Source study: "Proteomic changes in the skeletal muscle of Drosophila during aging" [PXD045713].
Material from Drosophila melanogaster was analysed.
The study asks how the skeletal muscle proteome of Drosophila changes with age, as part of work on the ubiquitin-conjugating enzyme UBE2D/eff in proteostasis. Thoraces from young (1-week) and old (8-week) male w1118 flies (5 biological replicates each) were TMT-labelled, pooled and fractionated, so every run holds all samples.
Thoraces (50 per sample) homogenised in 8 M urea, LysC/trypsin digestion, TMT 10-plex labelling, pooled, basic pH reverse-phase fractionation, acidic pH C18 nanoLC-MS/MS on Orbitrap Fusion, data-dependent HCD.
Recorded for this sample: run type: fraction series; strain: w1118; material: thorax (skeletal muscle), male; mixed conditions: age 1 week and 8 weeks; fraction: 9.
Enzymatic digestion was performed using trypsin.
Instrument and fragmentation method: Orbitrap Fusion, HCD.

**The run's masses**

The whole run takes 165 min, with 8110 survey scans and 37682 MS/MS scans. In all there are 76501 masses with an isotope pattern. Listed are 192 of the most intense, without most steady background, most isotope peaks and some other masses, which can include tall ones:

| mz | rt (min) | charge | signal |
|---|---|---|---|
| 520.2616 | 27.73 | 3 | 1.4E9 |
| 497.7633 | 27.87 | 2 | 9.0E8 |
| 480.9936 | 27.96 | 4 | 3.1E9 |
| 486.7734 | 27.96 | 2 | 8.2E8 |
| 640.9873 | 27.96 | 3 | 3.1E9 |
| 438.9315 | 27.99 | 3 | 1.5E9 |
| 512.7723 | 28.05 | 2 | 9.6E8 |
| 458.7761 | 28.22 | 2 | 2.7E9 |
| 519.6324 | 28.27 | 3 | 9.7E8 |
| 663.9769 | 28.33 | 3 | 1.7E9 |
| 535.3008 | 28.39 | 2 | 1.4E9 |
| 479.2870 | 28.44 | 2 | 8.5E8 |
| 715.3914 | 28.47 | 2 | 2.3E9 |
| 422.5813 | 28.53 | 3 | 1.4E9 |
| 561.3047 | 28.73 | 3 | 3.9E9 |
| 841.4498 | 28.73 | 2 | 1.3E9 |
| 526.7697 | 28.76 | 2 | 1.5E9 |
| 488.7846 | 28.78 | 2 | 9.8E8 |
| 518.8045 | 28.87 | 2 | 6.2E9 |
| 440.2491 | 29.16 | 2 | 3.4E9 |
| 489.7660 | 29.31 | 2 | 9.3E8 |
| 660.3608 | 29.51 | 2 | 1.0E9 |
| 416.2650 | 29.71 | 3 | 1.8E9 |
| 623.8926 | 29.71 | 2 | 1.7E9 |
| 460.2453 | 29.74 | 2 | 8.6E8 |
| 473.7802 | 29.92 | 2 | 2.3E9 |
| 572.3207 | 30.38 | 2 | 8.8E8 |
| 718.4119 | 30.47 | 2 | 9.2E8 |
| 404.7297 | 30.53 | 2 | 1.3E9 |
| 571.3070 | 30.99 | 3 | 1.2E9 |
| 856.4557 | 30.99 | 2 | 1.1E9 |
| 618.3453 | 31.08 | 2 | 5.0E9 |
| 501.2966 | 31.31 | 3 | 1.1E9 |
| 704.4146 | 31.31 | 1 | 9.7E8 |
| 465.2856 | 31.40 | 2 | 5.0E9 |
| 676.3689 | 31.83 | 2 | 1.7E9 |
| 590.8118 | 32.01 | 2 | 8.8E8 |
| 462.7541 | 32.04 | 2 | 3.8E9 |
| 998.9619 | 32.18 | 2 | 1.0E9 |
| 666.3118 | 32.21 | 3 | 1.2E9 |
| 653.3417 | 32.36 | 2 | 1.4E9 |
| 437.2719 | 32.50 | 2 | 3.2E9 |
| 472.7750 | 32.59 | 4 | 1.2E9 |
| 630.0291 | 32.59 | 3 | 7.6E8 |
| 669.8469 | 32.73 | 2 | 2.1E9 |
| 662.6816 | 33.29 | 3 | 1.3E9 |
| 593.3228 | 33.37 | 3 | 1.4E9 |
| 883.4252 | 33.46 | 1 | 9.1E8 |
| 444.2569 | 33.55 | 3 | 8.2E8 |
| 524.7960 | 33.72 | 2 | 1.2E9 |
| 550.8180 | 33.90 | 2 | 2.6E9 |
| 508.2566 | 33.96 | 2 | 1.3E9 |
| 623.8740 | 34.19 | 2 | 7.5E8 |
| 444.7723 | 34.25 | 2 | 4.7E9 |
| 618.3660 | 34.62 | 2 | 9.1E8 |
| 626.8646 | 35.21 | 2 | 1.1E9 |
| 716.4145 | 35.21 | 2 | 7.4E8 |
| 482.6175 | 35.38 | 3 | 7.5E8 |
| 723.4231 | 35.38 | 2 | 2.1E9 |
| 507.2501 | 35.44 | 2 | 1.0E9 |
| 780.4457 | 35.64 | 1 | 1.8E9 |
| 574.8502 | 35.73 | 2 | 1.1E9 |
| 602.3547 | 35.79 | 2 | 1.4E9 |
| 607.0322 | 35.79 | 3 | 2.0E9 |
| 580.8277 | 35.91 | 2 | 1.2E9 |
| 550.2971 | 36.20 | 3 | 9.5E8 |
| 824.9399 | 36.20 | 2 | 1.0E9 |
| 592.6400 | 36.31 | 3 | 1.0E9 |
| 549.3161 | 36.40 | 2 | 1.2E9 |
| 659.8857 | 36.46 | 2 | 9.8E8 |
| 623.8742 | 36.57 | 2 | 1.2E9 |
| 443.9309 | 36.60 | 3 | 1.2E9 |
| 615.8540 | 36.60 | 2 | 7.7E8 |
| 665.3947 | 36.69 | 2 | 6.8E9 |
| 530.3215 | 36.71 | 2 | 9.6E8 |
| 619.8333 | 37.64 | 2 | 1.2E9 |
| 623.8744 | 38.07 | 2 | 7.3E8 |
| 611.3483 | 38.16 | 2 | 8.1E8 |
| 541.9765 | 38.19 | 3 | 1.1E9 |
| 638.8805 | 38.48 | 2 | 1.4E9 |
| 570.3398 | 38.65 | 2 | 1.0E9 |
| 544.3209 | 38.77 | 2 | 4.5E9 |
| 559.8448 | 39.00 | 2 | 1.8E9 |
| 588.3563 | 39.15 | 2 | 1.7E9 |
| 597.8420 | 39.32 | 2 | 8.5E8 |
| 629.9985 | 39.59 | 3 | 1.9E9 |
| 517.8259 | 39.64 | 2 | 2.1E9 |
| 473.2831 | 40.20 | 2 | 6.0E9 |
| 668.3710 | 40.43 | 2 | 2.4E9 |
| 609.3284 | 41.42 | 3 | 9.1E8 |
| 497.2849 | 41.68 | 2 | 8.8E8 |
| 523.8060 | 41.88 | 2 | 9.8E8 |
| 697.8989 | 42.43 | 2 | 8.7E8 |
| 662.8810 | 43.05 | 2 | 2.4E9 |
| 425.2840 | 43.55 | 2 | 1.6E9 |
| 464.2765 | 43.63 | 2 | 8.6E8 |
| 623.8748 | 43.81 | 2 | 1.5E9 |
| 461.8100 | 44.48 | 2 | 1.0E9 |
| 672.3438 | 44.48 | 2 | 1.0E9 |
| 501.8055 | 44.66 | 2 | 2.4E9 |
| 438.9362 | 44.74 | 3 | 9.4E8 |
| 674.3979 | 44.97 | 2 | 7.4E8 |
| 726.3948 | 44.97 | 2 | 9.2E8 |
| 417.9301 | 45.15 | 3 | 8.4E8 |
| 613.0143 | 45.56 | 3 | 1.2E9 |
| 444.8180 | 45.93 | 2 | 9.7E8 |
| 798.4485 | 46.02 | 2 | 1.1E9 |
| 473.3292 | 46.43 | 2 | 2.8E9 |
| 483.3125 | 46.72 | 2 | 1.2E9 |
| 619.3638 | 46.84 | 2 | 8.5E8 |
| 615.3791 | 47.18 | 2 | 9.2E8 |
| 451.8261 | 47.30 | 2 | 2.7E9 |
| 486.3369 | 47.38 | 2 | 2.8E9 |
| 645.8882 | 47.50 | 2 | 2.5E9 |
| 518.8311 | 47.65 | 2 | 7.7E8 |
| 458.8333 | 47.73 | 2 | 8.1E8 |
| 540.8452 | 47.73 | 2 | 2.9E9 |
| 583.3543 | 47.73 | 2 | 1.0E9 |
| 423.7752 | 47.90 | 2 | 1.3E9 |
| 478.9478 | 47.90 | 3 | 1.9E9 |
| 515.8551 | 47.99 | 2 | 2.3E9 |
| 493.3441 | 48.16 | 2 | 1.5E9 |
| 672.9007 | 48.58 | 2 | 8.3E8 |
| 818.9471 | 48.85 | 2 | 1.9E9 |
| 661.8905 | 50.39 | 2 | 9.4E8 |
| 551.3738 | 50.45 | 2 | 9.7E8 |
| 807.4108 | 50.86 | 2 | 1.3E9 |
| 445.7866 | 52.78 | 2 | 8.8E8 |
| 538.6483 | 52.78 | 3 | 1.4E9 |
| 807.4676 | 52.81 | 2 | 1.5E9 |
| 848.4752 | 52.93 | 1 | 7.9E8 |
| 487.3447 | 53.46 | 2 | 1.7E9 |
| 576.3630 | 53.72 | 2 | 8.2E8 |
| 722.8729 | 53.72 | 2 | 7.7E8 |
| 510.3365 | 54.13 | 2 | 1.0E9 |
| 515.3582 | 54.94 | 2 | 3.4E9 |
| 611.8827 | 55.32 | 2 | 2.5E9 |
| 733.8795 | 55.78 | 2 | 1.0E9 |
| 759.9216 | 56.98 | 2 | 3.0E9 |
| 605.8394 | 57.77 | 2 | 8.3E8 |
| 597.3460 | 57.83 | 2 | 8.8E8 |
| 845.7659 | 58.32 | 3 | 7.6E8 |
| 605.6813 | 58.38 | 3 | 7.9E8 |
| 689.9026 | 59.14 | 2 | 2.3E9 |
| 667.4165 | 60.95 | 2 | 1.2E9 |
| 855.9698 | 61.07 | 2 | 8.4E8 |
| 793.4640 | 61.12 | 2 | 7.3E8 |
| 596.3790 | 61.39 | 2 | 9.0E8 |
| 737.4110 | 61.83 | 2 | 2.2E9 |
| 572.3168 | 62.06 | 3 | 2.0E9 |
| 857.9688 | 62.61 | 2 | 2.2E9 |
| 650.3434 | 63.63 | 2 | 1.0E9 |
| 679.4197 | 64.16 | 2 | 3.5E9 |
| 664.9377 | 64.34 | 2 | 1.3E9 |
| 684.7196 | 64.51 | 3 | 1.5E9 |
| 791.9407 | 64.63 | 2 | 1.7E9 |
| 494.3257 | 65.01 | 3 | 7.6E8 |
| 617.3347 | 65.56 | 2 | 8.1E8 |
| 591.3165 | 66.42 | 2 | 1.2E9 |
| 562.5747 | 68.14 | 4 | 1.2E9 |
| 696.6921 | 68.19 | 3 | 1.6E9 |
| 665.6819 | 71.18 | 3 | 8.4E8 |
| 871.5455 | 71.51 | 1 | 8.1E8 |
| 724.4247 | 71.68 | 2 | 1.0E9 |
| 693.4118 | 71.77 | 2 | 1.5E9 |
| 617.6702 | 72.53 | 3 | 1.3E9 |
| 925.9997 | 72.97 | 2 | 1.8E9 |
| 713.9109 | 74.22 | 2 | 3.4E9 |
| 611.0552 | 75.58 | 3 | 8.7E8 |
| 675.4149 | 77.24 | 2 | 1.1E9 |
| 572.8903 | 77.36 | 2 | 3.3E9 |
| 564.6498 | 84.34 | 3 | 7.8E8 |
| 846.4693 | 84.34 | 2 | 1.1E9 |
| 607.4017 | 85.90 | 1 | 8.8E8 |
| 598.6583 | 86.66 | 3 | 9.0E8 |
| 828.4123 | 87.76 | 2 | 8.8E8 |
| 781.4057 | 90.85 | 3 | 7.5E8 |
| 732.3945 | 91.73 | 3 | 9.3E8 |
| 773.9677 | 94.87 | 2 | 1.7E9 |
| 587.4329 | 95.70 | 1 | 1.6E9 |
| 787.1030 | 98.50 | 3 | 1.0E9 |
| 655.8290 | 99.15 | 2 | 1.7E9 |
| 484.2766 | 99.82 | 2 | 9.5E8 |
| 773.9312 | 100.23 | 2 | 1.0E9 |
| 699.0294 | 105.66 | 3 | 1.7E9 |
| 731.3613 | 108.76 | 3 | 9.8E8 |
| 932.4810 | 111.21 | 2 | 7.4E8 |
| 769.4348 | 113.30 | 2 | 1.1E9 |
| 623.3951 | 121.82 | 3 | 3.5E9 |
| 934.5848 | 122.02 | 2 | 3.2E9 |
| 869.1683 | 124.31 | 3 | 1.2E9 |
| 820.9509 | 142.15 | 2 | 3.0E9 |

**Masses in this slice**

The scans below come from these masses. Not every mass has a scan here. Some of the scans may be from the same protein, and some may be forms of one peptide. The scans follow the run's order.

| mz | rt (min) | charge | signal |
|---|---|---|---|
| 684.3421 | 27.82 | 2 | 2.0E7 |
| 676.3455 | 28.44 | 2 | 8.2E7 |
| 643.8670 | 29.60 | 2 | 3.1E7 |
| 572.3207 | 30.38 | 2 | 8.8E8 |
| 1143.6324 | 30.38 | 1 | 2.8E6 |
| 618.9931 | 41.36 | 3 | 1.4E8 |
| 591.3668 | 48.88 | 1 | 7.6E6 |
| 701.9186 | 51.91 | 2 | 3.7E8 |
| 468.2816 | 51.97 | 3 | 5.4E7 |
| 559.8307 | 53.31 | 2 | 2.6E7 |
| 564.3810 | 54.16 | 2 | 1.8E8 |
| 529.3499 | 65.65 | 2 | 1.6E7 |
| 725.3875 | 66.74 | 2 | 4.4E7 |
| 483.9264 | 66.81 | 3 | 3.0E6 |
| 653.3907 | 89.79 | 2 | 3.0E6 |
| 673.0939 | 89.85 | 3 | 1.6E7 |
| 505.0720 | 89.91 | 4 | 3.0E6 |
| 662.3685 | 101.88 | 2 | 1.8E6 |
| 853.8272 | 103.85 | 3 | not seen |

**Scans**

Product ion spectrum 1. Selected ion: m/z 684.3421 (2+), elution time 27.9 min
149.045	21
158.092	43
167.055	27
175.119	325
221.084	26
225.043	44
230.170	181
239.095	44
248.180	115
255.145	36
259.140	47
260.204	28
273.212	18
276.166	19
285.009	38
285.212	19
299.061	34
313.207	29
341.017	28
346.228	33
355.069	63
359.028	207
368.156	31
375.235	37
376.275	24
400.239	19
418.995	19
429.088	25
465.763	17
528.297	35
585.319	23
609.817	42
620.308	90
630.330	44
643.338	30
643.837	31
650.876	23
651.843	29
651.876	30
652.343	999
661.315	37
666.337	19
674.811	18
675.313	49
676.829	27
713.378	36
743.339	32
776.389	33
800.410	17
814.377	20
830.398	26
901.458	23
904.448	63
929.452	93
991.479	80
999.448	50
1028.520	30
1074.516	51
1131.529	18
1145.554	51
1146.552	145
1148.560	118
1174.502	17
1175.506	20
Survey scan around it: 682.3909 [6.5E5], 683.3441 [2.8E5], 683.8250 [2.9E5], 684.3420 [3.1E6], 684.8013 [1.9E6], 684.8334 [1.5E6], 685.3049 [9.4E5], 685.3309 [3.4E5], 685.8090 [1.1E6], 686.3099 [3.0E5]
Best match: [TMT6plex]-M[Oxidation]SQGQSEVTR, confident, 99%
From: Calcium-binding protein (Scp2, O16158)
Peak labels:
y1-NH3	158.092
y1	175.119
cleaved tag	230.170
y2-NH3	259.140
y2	276.166
y3	375.235
b2-CH4SO	400.239
b3-CH4SO	528.297
b4-CH4SO	585.319
prec-CH4SO++	652.343
b5-CH4SO	713.378
y7	776.389
b6-CH4SO	800.410
y8	904.448
b7-CH4SO	929.452
y9	991.479
b8-CH4SO	1028.520
b8-H2O	1074.516

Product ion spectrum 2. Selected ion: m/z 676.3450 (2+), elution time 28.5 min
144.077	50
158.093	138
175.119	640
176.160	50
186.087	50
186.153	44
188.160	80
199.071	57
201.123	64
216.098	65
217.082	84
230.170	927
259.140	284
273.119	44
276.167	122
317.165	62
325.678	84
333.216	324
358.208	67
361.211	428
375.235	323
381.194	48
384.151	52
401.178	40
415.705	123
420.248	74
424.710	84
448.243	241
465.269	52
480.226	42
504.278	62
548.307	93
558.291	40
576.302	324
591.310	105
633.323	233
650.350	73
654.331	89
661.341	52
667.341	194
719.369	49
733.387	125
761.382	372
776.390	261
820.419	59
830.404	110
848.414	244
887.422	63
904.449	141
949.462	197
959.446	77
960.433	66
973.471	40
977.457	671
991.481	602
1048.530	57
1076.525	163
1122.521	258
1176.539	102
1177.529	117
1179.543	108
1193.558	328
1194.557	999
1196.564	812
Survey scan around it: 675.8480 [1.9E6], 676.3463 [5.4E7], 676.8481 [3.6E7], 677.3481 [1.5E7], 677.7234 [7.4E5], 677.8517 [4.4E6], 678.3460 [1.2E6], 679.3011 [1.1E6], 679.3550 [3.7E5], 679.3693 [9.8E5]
Relative to scan 1, this peptide measures about 15.99 Da lighter. Recurring here: that scan's y1, y2, y3, y7, y8 and y9.
Best match: [TMT6plex]-MSQGQSEVTR, confident, 99%
From: Calcium-binding protein (Scp2, O16158)
Peak labels:
y1-NH3	158.093
y1	175.119
internal-QG	186.087
internal-SE-H2O	199.071
internal-VT	201.123
internal-SQ	216.098
internal-SE	217.082
cleaved tag	230.170
y2-NH3	259.140
internal-SQG	273.119
y2	276.167
a1	333.216
y3-NH3	358.208
b1	361.211
y3	375.235
internal-SQGQ	401.178
a2	420.248
b2	448.243
y4	504.278
a3	548.307
b3-H2O	558.291
b3	576.302
y5	591.310
b4	633.323
prec-H2O++	667.341
y6	719.369
a5	733.387
b5	761.382
y7	776.390
a6	820.419
b6-H2O	830.404
b6	848.414
y8-NH3	887.422
y8	904.449
a7	949.462
b7-H2O	959.446
b7-NH3	960.433
y9-H2O	973.471
b7	977.457
y9	991.481
a8	1048.530
b8	1076.525

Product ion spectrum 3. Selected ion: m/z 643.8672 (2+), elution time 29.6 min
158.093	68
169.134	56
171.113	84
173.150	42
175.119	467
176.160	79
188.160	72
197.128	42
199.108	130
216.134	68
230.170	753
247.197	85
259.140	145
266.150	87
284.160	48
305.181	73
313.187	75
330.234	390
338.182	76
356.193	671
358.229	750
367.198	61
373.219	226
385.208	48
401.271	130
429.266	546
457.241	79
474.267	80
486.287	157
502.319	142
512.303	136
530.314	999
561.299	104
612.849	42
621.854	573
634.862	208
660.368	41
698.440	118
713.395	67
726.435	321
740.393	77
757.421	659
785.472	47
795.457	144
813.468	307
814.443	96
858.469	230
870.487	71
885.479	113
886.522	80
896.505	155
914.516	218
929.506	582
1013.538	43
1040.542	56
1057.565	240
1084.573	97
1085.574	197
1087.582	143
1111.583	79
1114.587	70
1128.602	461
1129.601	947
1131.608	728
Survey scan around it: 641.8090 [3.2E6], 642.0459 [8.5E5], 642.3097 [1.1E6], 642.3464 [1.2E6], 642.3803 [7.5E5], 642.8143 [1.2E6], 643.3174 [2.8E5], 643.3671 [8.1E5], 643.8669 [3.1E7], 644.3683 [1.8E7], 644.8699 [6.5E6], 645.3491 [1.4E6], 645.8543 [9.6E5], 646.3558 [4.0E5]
Best match: [TMT6plex]-QATPVSTPTR, confident, 99%
From: phosphoinositide 5-phosphatase (Synj, Q5U0V7)
Peak labels:
y1-NH3	158.093
internal-PV-CO	169.134
internal-TP-CO	171.113
y1	175.119
internal-PV	197.128
internal-TP	199.108
cleaved tag	230.170
y2-NH3	259.140
internal-PVS-H2O	266.150
internal-PVS	284.160
a1	330.234
y3-NH3	356.193
b1	358.229
y3	373.219
internal-TPVS	385.208
a2	401.271
b2	429.266
y4-NH3	457.241
y4	474.267
a3	502.319
b3-H2O	512.303
b3	530.314
y5	561.299
prec-H2O++	634.862
y6	660.368
a5	698.440
b5	726.435
y7-NH3	740.393
y7	757.421
a6	785.472
b6-H2O	795.457
b6	813.468
y8	858.469
a7	886.522
b7-H2O	896.505
b7	914.516
y9	929.506

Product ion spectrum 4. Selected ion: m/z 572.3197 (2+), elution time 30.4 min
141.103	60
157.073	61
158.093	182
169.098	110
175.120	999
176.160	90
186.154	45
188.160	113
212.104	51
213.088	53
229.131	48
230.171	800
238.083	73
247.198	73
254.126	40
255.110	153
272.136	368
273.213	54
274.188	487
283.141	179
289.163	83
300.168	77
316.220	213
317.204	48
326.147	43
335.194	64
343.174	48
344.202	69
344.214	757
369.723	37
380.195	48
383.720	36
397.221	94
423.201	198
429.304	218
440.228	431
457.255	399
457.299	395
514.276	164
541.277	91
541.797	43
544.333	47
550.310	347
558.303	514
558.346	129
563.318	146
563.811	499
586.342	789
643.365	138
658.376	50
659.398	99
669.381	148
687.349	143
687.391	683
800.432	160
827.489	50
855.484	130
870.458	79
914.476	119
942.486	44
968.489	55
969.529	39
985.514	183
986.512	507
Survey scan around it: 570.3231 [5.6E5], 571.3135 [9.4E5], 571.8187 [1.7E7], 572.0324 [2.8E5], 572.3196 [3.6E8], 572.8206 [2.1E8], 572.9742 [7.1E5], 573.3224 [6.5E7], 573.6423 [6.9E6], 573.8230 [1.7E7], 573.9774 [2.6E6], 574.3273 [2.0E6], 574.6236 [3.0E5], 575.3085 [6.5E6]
Best match: [TMT6plex]-NLETPANR, confident, 99%
From: Glutamine synthetase 1, mitochondrial (Gs1, P20477)
Peak labels:
internal-PA-CO	141.103
y1-NH3	158.093
internal-PA	169.098
y1	175.120
y4++	229.131
cleaved tag	230.171
y2-NH3	272.136
internal-PAN	283.141
y2	289.163
a1	316.220
y3-NH3	343.174
b1	344.214
a2	429.304
y4-NH3	440.228
y4	457.255
b2	457.299
y5-NH3	541.277
y5	558.303
a3	558.346
prec-H2O++	563.318
prec-NH3++	563.811
b3	586.342
a4	659.398
b4-H2O	669.381
y6	687.349
b4	687.391
y7	800.432
a6	827.489
b6	855.484
b7	969.529

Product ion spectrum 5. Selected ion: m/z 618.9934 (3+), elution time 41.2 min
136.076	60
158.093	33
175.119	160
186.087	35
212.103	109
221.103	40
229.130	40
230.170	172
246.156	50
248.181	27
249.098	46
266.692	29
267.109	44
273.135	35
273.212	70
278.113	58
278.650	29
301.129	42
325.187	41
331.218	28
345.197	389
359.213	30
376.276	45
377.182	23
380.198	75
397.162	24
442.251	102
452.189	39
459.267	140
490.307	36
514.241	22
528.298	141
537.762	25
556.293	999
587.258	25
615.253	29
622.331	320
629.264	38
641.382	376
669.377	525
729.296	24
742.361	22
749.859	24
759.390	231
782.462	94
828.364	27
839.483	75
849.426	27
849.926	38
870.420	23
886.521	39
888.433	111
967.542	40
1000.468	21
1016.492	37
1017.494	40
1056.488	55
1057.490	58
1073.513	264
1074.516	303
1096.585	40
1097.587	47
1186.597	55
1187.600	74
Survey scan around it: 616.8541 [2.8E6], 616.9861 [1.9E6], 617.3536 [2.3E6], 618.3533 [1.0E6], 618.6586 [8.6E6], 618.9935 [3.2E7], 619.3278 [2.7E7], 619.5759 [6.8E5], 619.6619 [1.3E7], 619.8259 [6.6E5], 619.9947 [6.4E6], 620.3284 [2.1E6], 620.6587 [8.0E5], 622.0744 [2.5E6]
Best match: no confident match

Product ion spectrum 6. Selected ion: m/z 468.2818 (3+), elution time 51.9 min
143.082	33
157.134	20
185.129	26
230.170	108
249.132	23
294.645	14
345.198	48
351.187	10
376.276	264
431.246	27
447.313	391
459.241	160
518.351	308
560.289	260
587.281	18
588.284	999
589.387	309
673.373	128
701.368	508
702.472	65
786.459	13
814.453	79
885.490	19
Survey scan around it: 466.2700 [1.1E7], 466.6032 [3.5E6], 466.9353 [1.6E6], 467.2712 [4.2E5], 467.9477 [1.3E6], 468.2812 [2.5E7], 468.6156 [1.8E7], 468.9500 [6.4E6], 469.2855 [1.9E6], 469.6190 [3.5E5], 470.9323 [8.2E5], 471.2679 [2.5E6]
Best match: [TMT6plex]-DNEIIAAAK[TMT6plex], confident, 99%
From: Vinculin (Vinc, O46037)
Peak labels:
internal-AA	143.082
internal-IA-CO	157.134
internal-IA	185.129
cleaved tag	230.170
b1	345.198
y1	376.276
a2	431.246
y2	447.313
b2	459.241
y3	518.351
a3	560.289
b3	588.284
y4	589.387
a4	673.373
b4	701.368
y5	702.472
a5	786.459
b5	814.453
b6	885.490

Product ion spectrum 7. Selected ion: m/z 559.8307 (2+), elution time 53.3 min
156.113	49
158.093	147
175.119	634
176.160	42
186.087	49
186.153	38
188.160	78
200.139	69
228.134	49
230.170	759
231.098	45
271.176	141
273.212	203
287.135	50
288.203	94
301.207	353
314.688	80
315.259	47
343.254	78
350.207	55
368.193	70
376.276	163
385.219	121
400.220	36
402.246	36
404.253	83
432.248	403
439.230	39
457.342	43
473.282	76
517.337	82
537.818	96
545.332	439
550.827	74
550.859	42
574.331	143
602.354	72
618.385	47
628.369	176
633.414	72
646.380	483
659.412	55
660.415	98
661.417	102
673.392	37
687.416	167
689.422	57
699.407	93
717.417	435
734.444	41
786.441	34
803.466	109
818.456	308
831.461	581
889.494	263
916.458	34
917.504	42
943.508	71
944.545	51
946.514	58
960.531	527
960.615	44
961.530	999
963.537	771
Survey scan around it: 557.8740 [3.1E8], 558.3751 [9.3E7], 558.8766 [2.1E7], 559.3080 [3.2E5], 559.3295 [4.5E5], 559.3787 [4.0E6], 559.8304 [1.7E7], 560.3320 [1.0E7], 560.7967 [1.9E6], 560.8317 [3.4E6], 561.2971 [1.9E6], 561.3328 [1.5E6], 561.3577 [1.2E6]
Best match: [TMT6plex]-AMLTANLR, confident, 99%
From: Clathrin heavy chain (Chc, P29742)
Peak labels:
y1-NH3	158.093
y1	175.119
internal-AN	186.087
internal-NL-CO	200.139
internal-NL	228.134
cleaved tag	230.170
y2-NH3	271.176
a1	273.212
internal-TAN	287.135
y2	288.203
b1	301.207
y3-NH3	385.219
internal-LTAN	400.220
y3	402.246
a2	404.253
b2	432.248
y4	473.282
a3	517.337
b3	545.332
prec-H2O++	550.827
y5	574.331
a4	618.385
b4-H2O	628.369
b4	646.380
y6	687.416
a5	689.422
b5-H2O	699.407
b5	717.417
a6	803.466
y7	818.456
b6	831.461
b7	944.545

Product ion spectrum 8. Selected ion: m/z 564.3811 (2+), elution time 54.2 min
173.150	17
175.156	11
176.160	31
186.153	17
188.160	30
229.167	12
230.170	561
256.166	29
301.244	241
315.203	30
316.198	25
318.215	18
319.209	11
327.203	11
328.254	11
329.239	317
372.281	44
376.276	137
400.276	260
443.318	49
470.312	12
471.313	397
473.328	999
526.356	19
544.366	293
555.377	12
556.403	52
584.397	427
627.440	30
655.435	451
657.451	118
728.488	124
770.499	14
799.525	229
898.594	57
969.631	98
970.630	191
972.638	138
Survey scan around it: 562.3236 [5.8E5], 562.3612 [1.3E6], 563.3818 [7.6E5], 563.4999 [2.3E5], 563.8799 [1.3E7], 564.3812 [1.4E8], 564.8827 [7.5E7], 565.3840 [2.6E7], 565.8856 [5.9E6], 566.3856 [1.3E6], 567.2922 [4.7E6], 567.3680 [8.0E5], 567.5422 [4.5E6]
Best match: [TMT6plex]-VAALAPK[TMT6plex], confident, 99%
From: Clathrin heavy chain (Chc, P29742)
Peak labels:
cleaved tag	230.170
internal-AAL	256.166
a1	301.244
internal-AALA	327.203
b1	329.239
a2	372.281
y1	376.276
b2	400.276
a3	443.318
b3	471.313
y2	473.328
y3-H2O	526.356
y3	544.366
prec-H2O++	555.377
a4	556.403
b4	584.397
a5	627.440
b5	655.435
y4	657.451
y5	728.488
y6	799.525

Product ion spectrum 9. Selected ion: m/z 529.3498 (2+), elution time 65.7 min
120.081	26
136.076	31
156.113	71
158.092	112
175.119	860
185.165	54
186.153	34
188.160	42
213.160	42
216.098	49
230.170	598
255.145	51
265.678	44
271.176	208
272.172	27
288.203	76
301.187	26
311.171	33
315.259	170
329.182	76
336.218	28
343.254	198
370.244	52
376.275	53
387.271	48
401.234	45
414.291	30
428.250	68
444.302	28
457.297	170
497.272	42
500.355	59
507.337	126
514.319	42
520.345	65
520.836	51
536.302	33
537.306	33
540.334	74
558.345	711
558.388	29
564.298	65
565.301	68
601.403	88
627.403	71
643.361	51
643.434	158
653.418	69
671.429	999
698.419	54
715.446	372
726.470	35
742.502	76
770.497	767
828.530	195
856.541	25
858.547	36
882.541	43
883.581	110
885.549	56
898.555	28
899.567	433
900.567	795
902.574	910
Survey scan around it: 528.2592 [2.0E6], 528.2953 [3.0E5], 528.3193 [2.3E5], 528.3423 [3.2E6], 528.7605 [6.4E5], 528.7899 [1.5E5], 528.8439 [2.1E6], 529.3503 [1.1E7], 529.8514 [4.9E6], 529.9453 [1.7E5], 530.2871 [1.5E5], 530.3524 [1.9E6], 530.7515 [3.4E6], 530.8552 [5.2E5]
Best match: [TMT6plex]-INTLVIR, confident, 99%
From: RE33408p (egl, Q7YU43)
Peak labels:
y1-NH3	158.092
y1	175.119
internal-LV-CO	185.165
internal-LV	213.160
internal-NT	216.098
cleaved tag	230.170
y2-NH3	271.176
y2	288.203
internal-NTL-H2O	311.171
a1	315.259
internal-NTL	329.182
b1	343.254
y3-NH3	370.244
y3	387.271
internal-NTLV	428.250
b2	457.297
y4	500.355
prec-H2O++	520.345
prec-NH3++	520.836
b3-H2O	540.334
b3	558.345
y5	601.403
a4	643.434
b4-H2O	653.418
b4	671.429
y6-NH3	698.419
y6	715.446
a5	742.502
b5	770.497
b6	883.581

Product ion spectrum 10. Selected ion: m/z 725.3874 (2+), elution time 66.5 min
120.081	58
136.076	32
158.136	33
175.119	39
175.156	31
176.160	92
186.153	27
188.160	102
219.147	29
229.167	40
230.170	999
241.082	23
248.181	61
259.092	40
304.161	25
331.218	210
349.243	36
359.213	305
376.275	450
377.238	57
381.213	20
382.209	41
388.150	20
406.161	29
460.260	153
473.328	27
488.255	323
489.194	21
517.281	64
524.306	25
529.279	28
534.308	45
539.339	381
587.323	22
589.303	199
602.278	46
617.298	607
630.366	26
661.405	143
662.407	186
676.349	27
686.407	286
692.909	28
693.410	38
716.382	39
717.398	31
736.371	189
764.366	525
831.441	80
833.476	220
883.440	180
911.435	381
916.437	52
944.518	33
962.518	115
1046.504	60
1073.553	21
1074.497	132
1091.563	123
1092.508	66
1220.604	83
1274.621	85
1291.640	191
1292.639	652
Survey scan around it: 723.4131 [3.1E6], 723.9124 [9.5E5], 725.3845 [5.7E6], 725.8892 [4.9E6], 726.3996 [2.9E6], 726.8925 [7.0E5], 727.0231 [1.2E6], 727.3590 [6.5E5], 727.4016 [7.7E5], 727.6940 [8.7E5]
Best match: [TMT6plex]-EEEFFYK[TMT6plex], confident, 99%
From: ATP synthase F1 subunit epsilon (Dmel\CG34423, E1JGT3)
Peak labels:
imm F	120.081
imm Y	136.076
cleaved tag	230.170
internal-EE-H2O	241.082
internal-EE	259.092
a1	331.218
b1	359.213
y1	376.275
internal-EEF-H2O	388.150
internal-EEF	406.161
a2	460.260
b2	488.255
y2	539.339
a3	589.303
b3	617.298
y3	686.407
prec-H2O++	716.382
a4	736.371
b4	764.366
y4	833.476
a5	883.440
b5	911.435
y5	962.518
a6	1046.504
y6-H2O	1073.553
b6	1074.497
y6	1091.563

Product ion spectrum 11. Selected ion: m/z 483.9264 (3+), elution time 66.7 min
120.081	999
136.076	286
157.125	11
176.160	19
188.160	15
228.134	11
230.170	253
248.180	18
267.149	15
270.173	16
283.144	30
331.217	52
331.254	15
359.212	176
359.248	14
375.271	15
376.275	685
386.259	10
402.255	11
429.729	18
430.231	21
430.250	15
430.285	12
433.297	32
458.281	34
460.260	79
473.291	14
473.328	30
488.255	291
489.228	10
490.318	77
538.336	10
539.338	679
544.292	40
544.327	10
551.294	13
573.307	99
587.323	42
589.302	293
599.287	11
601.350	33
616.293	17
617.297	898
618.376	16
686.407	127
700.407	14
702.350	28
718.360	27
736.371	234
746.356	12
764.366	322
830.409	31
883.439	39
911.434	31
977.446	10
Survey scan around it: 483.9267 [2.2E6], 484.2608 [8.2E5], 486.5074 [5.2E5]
The same neutral mass as scan 10, in a different charge state and at about the same time. Shared peaks include that scan's b1, b2, b3, b4, b5, y1, y2 and y3.
Best match: [TMT6plex]-EEEFFYK[TMT6plex], confident, 99%
From: ATP synthase F1 subunit epsilon (Dmel\CG34423, E1JGT3)
Peak labels:
imm F	120.081
imm Y	136.076
cleaved tag	230.170
y2++	270.173
a1	331.217
b1	359.212
y1-NH3	359.248
y1	376.275
a2	460.260
b2	488.255
y2	539.338
a3	589.302
b3-H2O	599.287
b3	617.297
y3	686.407
a4	736.371
b4-H2O	746.356
b4	764.366
a5	883.439
b5	911.434

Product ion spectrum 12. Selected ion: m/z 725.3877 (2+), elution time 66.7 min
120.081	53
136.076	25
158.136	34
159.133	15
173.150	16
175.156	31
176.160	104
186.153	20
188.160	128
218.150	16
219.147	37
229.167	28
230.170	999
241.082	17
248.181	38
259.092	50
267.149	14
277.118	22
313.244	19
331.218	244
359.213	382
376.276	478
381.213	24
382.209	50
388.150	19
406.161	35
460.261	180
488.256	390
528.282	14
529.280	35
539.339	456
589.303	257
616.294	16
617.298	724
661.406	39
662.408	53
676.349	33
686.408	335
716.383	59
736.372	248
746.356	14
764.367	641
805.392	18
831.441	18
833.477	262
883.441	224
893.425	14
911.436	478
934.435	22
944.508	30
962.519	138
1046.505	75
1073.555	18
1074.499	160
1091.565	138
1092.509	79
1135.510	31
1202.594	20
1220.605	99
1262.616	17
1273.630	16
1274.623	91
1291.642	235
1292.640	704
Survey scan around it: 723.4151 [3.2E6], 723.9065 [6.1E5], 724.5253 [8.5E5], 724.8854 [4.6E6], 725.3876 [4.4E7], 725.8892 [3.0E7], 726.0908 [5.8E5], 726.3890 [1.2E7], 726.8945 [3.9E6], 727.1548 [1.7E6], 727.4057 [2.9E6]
The same precursor as scan 10 and at about the same time. The peaks in common include that scan's b5, b6, y1, y2, y3, y4, y5 and y6.
Best match: [TMT6plex]-EEEFFYK[TMT6plex], confident, 99%
From: ATP synthase F1 subunit epsilon (Dmel\CG34423, E1JGT3)
Peak labels:
imm F	120.081
imm Y	136.076
cleaved tag	230.170
internal-EE-H2O	241.082
internal-EE	259.092
internal-EF	277.118
a1	331.218
b1	359.213
y1	376.276
internal-EEF-H2O	388.150
internal-EEF	406.161
a2	460.261
b2	488.256
y2	539.339
a3	589.303
b3	617.298
y3	686.408
prec-H2O++	716.383
a4	736.372
b4-H2O	746.356
b4	764.367
y4	833.477
a5	883.441
b5-H2O	893.425
b5	911.436
y5-H2O	944.508
y5	962.519
a6	1046.505
y6-H2O	1073.555
b6	1074.499
y6	1091.565

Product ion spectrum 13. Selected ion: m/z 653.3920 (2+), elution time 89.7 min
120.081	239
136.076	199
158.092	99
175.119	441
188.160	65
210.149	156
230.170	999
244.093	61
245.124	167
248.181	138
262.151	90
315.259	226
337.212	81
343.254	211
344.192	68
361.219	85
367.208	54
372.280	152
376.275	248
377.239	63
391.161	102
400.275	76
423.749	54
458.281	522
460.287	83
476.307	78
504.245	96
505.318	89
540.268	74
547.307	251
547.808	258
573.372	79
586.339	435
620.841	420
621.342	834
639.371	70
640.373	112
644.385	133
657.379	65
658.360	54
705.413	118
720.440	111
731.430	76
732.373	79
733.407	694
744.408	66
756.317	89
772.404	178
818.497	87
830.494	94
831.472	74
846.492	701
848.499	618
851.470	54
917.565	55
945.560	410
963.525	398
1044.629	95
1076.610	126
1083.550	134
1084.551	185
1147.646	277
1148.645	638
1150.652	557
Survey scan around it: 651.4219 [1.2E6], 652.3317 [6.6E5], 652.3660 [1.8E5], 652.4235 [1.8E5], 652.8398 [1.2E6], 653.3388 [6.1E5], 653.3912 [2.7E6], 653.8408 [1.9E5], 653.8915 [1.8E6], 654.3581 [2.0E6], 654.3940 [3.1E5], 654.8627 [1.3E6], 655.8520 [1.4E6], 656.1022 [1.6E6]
Best match: [TMT6plex]-IDQFLVVSR, confident, 99%
From: Metastasis-associated protein MTA3 (MTA1-like, A0A0B4KG70)
Peak labels:
imm F	120.081
y1-NH3	158.092
y1	175.119
cleaved tag	230.170
internal-DQ	244.093
y2-NH3	245.124
y2	262.151
a1	315.259
b1	343.254
y3-NH3	344.192
y3	361.219
internal-DQF	391.161
b2	458.281
y4	460.287
internal-DQFL	504.245
y5	573.372
b3	586.339
prec-H2O++	644.385
a4	705.413
y6	720.440
b4	733.407
a5	818.497
y7-H2O	830.494
y7-NH3	831.472
b5	846.492
y7	848.499
a6	917.565
b6	945.560
y8	963.525
b7	1044.629

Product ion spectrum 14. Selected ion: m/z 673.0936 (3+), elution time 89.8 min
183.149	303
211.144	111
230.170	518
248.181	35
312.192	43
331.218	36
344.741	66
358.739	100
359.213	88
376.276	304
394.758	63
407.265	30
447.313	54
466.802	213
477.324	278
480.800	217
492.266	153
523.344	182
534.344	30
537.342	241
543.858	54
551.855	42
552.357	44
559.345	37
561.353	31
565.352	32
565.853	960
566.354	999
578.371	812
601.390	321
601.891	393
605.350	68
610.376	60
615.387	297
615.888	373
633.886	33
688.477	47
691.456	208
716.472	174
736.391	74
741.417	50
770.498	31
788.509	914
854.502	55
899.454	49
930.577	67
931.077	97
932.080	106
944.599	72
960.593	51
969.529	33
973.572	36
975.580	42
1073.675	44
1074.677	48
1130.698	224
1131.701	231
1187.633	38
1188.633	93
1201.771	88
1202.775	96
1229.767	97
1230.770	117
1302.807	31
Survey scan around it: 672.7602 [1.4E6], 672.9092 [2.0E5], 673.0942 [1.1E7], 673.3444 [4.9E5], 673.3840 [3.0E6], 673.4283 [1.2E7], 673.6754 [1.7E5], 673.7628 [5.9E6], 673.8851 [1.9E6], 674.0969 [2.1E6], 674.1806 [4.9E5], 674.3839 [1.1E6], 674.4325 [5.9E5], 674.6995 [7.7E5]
Best match: [TMT6plex]-EK[TMT6plex]PFLGVPITTK[TMT6plex], confident, 99%
From: LD05247p (Dmel\CG8839, Q7K2E1)
Peak labels:
internal-PI-CO	183.149
internal-PI	211.144
cleaved tag	230.170
internal-PIT	312.192
a1	331.218
b2++	358.739
b1	359.213
y1	376.276
y5++	394.758
b3++	407.265
y2	477.324
b4++	480.800
b5++	537.342
b6++	565.853
b6++ 13C	566.354
y3	578.371
b7++	615.387
b7++ 13C	615.888
a2	688.477
y4	691.456
b2	716.472
y5-H2O	770.498
y5	788.509
y7	944.599
b4	960.593
b5	1073.675
b5 13C	1074.677
b6	1130.698
b6 13C	1131.701
a7	1201.771
a7 13C	1202.775
b7	1229.767
b7 13C	1230.770

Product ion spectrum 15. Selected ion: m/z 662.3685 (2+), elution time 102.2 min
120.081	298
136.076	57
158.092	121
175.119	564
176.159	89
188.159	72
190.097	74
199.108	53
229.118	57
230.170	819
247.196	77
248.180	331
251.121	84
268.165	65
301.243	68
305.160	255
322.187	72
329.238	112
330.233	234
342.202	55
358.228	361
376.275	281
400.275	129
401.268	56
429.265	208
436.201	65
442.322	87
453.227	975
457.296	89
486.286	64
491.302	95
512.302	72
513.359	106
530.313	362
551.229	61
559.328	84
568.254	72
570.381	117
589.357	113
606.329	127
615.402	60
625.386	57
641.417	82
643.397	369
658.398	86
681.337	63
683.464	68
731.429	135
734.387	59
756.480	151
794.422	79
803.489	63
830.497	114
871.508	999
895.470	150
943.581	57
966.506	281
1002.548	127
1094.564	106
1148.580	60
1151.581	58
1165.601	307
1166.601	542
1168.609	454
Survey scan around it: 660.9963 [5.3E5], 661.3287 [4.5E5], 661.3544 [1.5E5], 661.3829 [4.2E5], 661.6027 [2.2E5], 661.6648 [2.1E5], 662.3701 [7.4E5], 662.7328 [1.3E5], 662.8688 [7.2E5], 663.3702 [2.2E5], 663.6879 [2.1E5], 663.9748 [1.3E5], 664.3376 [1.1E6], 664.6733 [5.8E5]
Best match: [TMT6plex]-QATLLDMFR, confident, 99%
From: RE03738p (CG6231, Q8SX51)
Peak labels:
imm F	120.081
y1-NH3	158.092
y1	175.119
internal-LD	229.118
cleaved tag	230.170
y2-NH3	305.160
y2	322.187
a1	330.233
internal-LLD	342.202
b1	358.228
a2	401.268
b2	429.265
y3-NH3	436.201
y3	453.227
b3-H2O	512.302
b3	530.313
y4-NH3	551.229
y4	568.254
a4	615.402
b4-H2O	625.386
b4	643.397
y5	681.337
b5	756.480
y6	794.422
b6	871.508
y7	895.470
y8	966.506
b7	1002.548

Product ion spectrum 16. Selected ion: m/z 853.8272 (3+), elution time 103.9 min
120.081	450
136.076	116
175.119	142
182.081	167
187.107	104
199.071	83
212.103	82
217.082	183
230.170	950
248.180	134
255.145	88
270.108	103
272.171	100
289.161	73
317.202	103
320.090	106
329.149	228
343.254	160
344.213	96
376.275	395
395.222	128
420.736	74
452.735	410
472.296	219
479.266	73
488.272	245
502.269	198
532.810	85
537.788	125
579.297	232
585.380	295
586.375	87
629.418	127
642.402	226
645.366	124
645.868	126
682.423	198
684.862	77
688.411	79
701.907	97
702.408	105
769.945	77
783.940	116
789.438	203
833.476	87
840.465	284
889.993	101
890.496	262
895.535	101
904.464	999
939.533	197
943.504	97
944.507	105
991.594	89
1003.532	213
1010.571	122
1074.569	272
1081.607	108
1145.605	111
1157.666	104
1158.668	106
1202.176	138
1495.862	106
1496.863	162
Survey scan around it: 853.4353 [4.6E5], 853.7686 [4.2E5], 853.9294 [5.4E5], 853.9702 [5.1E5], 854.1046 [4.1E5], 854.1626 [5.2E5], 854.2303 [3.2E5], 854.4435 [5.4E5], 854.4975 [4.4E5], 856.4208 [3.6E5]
Best match: [TMT6plex]-SFDQK[TMT6plex]PQLYVNVPTLVPR, confident, 99%
From: GPI inositol-deacylase (PGAP1, Q9W495)
Peak labels:
imm F	120.081
imm Y	136.076
y1	175.119
cleaved tag	230.170
y2-NH3	255.145
y2	272.171
b1	317.202
internal-PQLY	502.269
b5++	532.810
b3	579.297
b7++	645.366
b7++ 13C	645.868
y6	682.423
b8++	701.907
b8++ 13C	702.408
b11++	889.993
y8	895.535
b12++	939.533
y10	1157.666
y10 13C	1158.668
y13	1495.862
y13 13C	1496.863

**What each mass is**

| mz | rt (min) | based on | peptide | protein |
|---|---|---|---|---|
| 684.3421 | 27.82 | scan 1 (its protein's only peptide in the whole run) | [TMT6plex]-M[Oxidation]SQGQSEVTR | Scp2 (rests on one peptide) |
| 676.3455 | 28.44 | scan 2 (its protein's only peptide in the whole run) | [TMT6plex]-MSQGQSEVTR | Scp2 (rests on one peptide) |
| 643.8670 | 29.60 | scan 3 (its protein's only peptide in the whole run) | [TMT6plex]-QATPVSTPTR | Synj (rests on one peptide) |
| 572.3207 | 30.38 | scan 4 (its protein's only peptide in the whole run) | [TMT6plex]-NLETPANR | Gs1 (rests on one peptide) |
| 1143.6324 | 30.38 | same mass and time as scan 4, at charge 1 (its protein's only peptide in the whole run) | [TMT6plex]-NLETPANR | Gs1 (rests on one peptide) |
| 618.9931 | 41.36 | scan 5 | unknown | - |
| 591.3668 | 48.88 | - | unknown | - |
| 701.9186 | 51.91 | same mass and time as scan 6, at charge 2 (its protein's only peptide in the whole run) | [TMT6plex]-DNEIIAAAK[TMT6plex] | Vinc (rests on one peptide) |
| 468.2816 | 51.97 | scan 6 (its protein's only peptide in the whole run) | [TMT6plex]-DNEIIAAAK[TMT6plex] | Vinc (rests on one peptide) |
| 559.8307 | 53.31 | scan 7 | [TMT6plex]-AMLTANLR | Chc |
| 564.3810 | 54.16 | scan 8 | [TMT6plex]-VAALAPK[TMT6plex] | Chc |
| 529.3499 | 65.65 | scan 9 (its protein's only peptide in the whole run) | [TMT6plex]-INTLVIR | egl (rests on one peptide) |
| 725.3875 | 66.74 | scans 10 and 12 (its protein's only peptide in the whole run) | [TMT6plex]-EEEFFYK[TMT6plex] | ATP synthase F1 subunit epsilon (E1JGT3) (rests on one peptide) |
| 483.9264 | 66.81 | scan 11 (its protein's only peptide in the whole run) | [TMT6plex]-EEEFFYK[TMT6plex] | ATP synthase F1 subunit epsilon (E1JGT3) (rests on one peptide) |
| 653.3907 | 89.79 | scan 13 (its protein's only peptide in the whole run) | [TMT6plex]-IDQFLVVSR | MTA1-like (rests on one peptide) |
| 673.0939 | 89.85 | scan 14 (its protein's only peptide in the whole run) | [TMT6plex]-EK[TMT6plex]PFLGVPITTK[TMT6plex] | LD05247p (Q7K2E1) (rests on one peptide) |
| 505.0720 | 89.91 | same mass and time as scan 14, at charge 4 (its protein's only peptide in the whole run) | [TMT6plex]-EK[TMT6plex]PFLGVPITTK[TMT6plex] | LD05247p (Q7K2E1) (rests on one peptide) |
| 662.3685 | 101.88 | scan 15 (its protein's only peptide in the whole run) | [TMT6plex]-QATLLDMFR | RE03738p (Q8SX51) (rests on one peptide) |
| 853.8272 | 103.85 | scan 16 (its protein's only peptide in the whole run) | [TMT6plex]-SFDQK[TMT6plex]PQLYVNVPTLVPR | PGAP1 (rests on one peptide) |

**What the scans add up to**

- Scans 7 and 8: 2 peptides of Clathrin heavy chain (Chc, P29742). These scans cover residues 383-389 and 670-677 of its 1678 residues.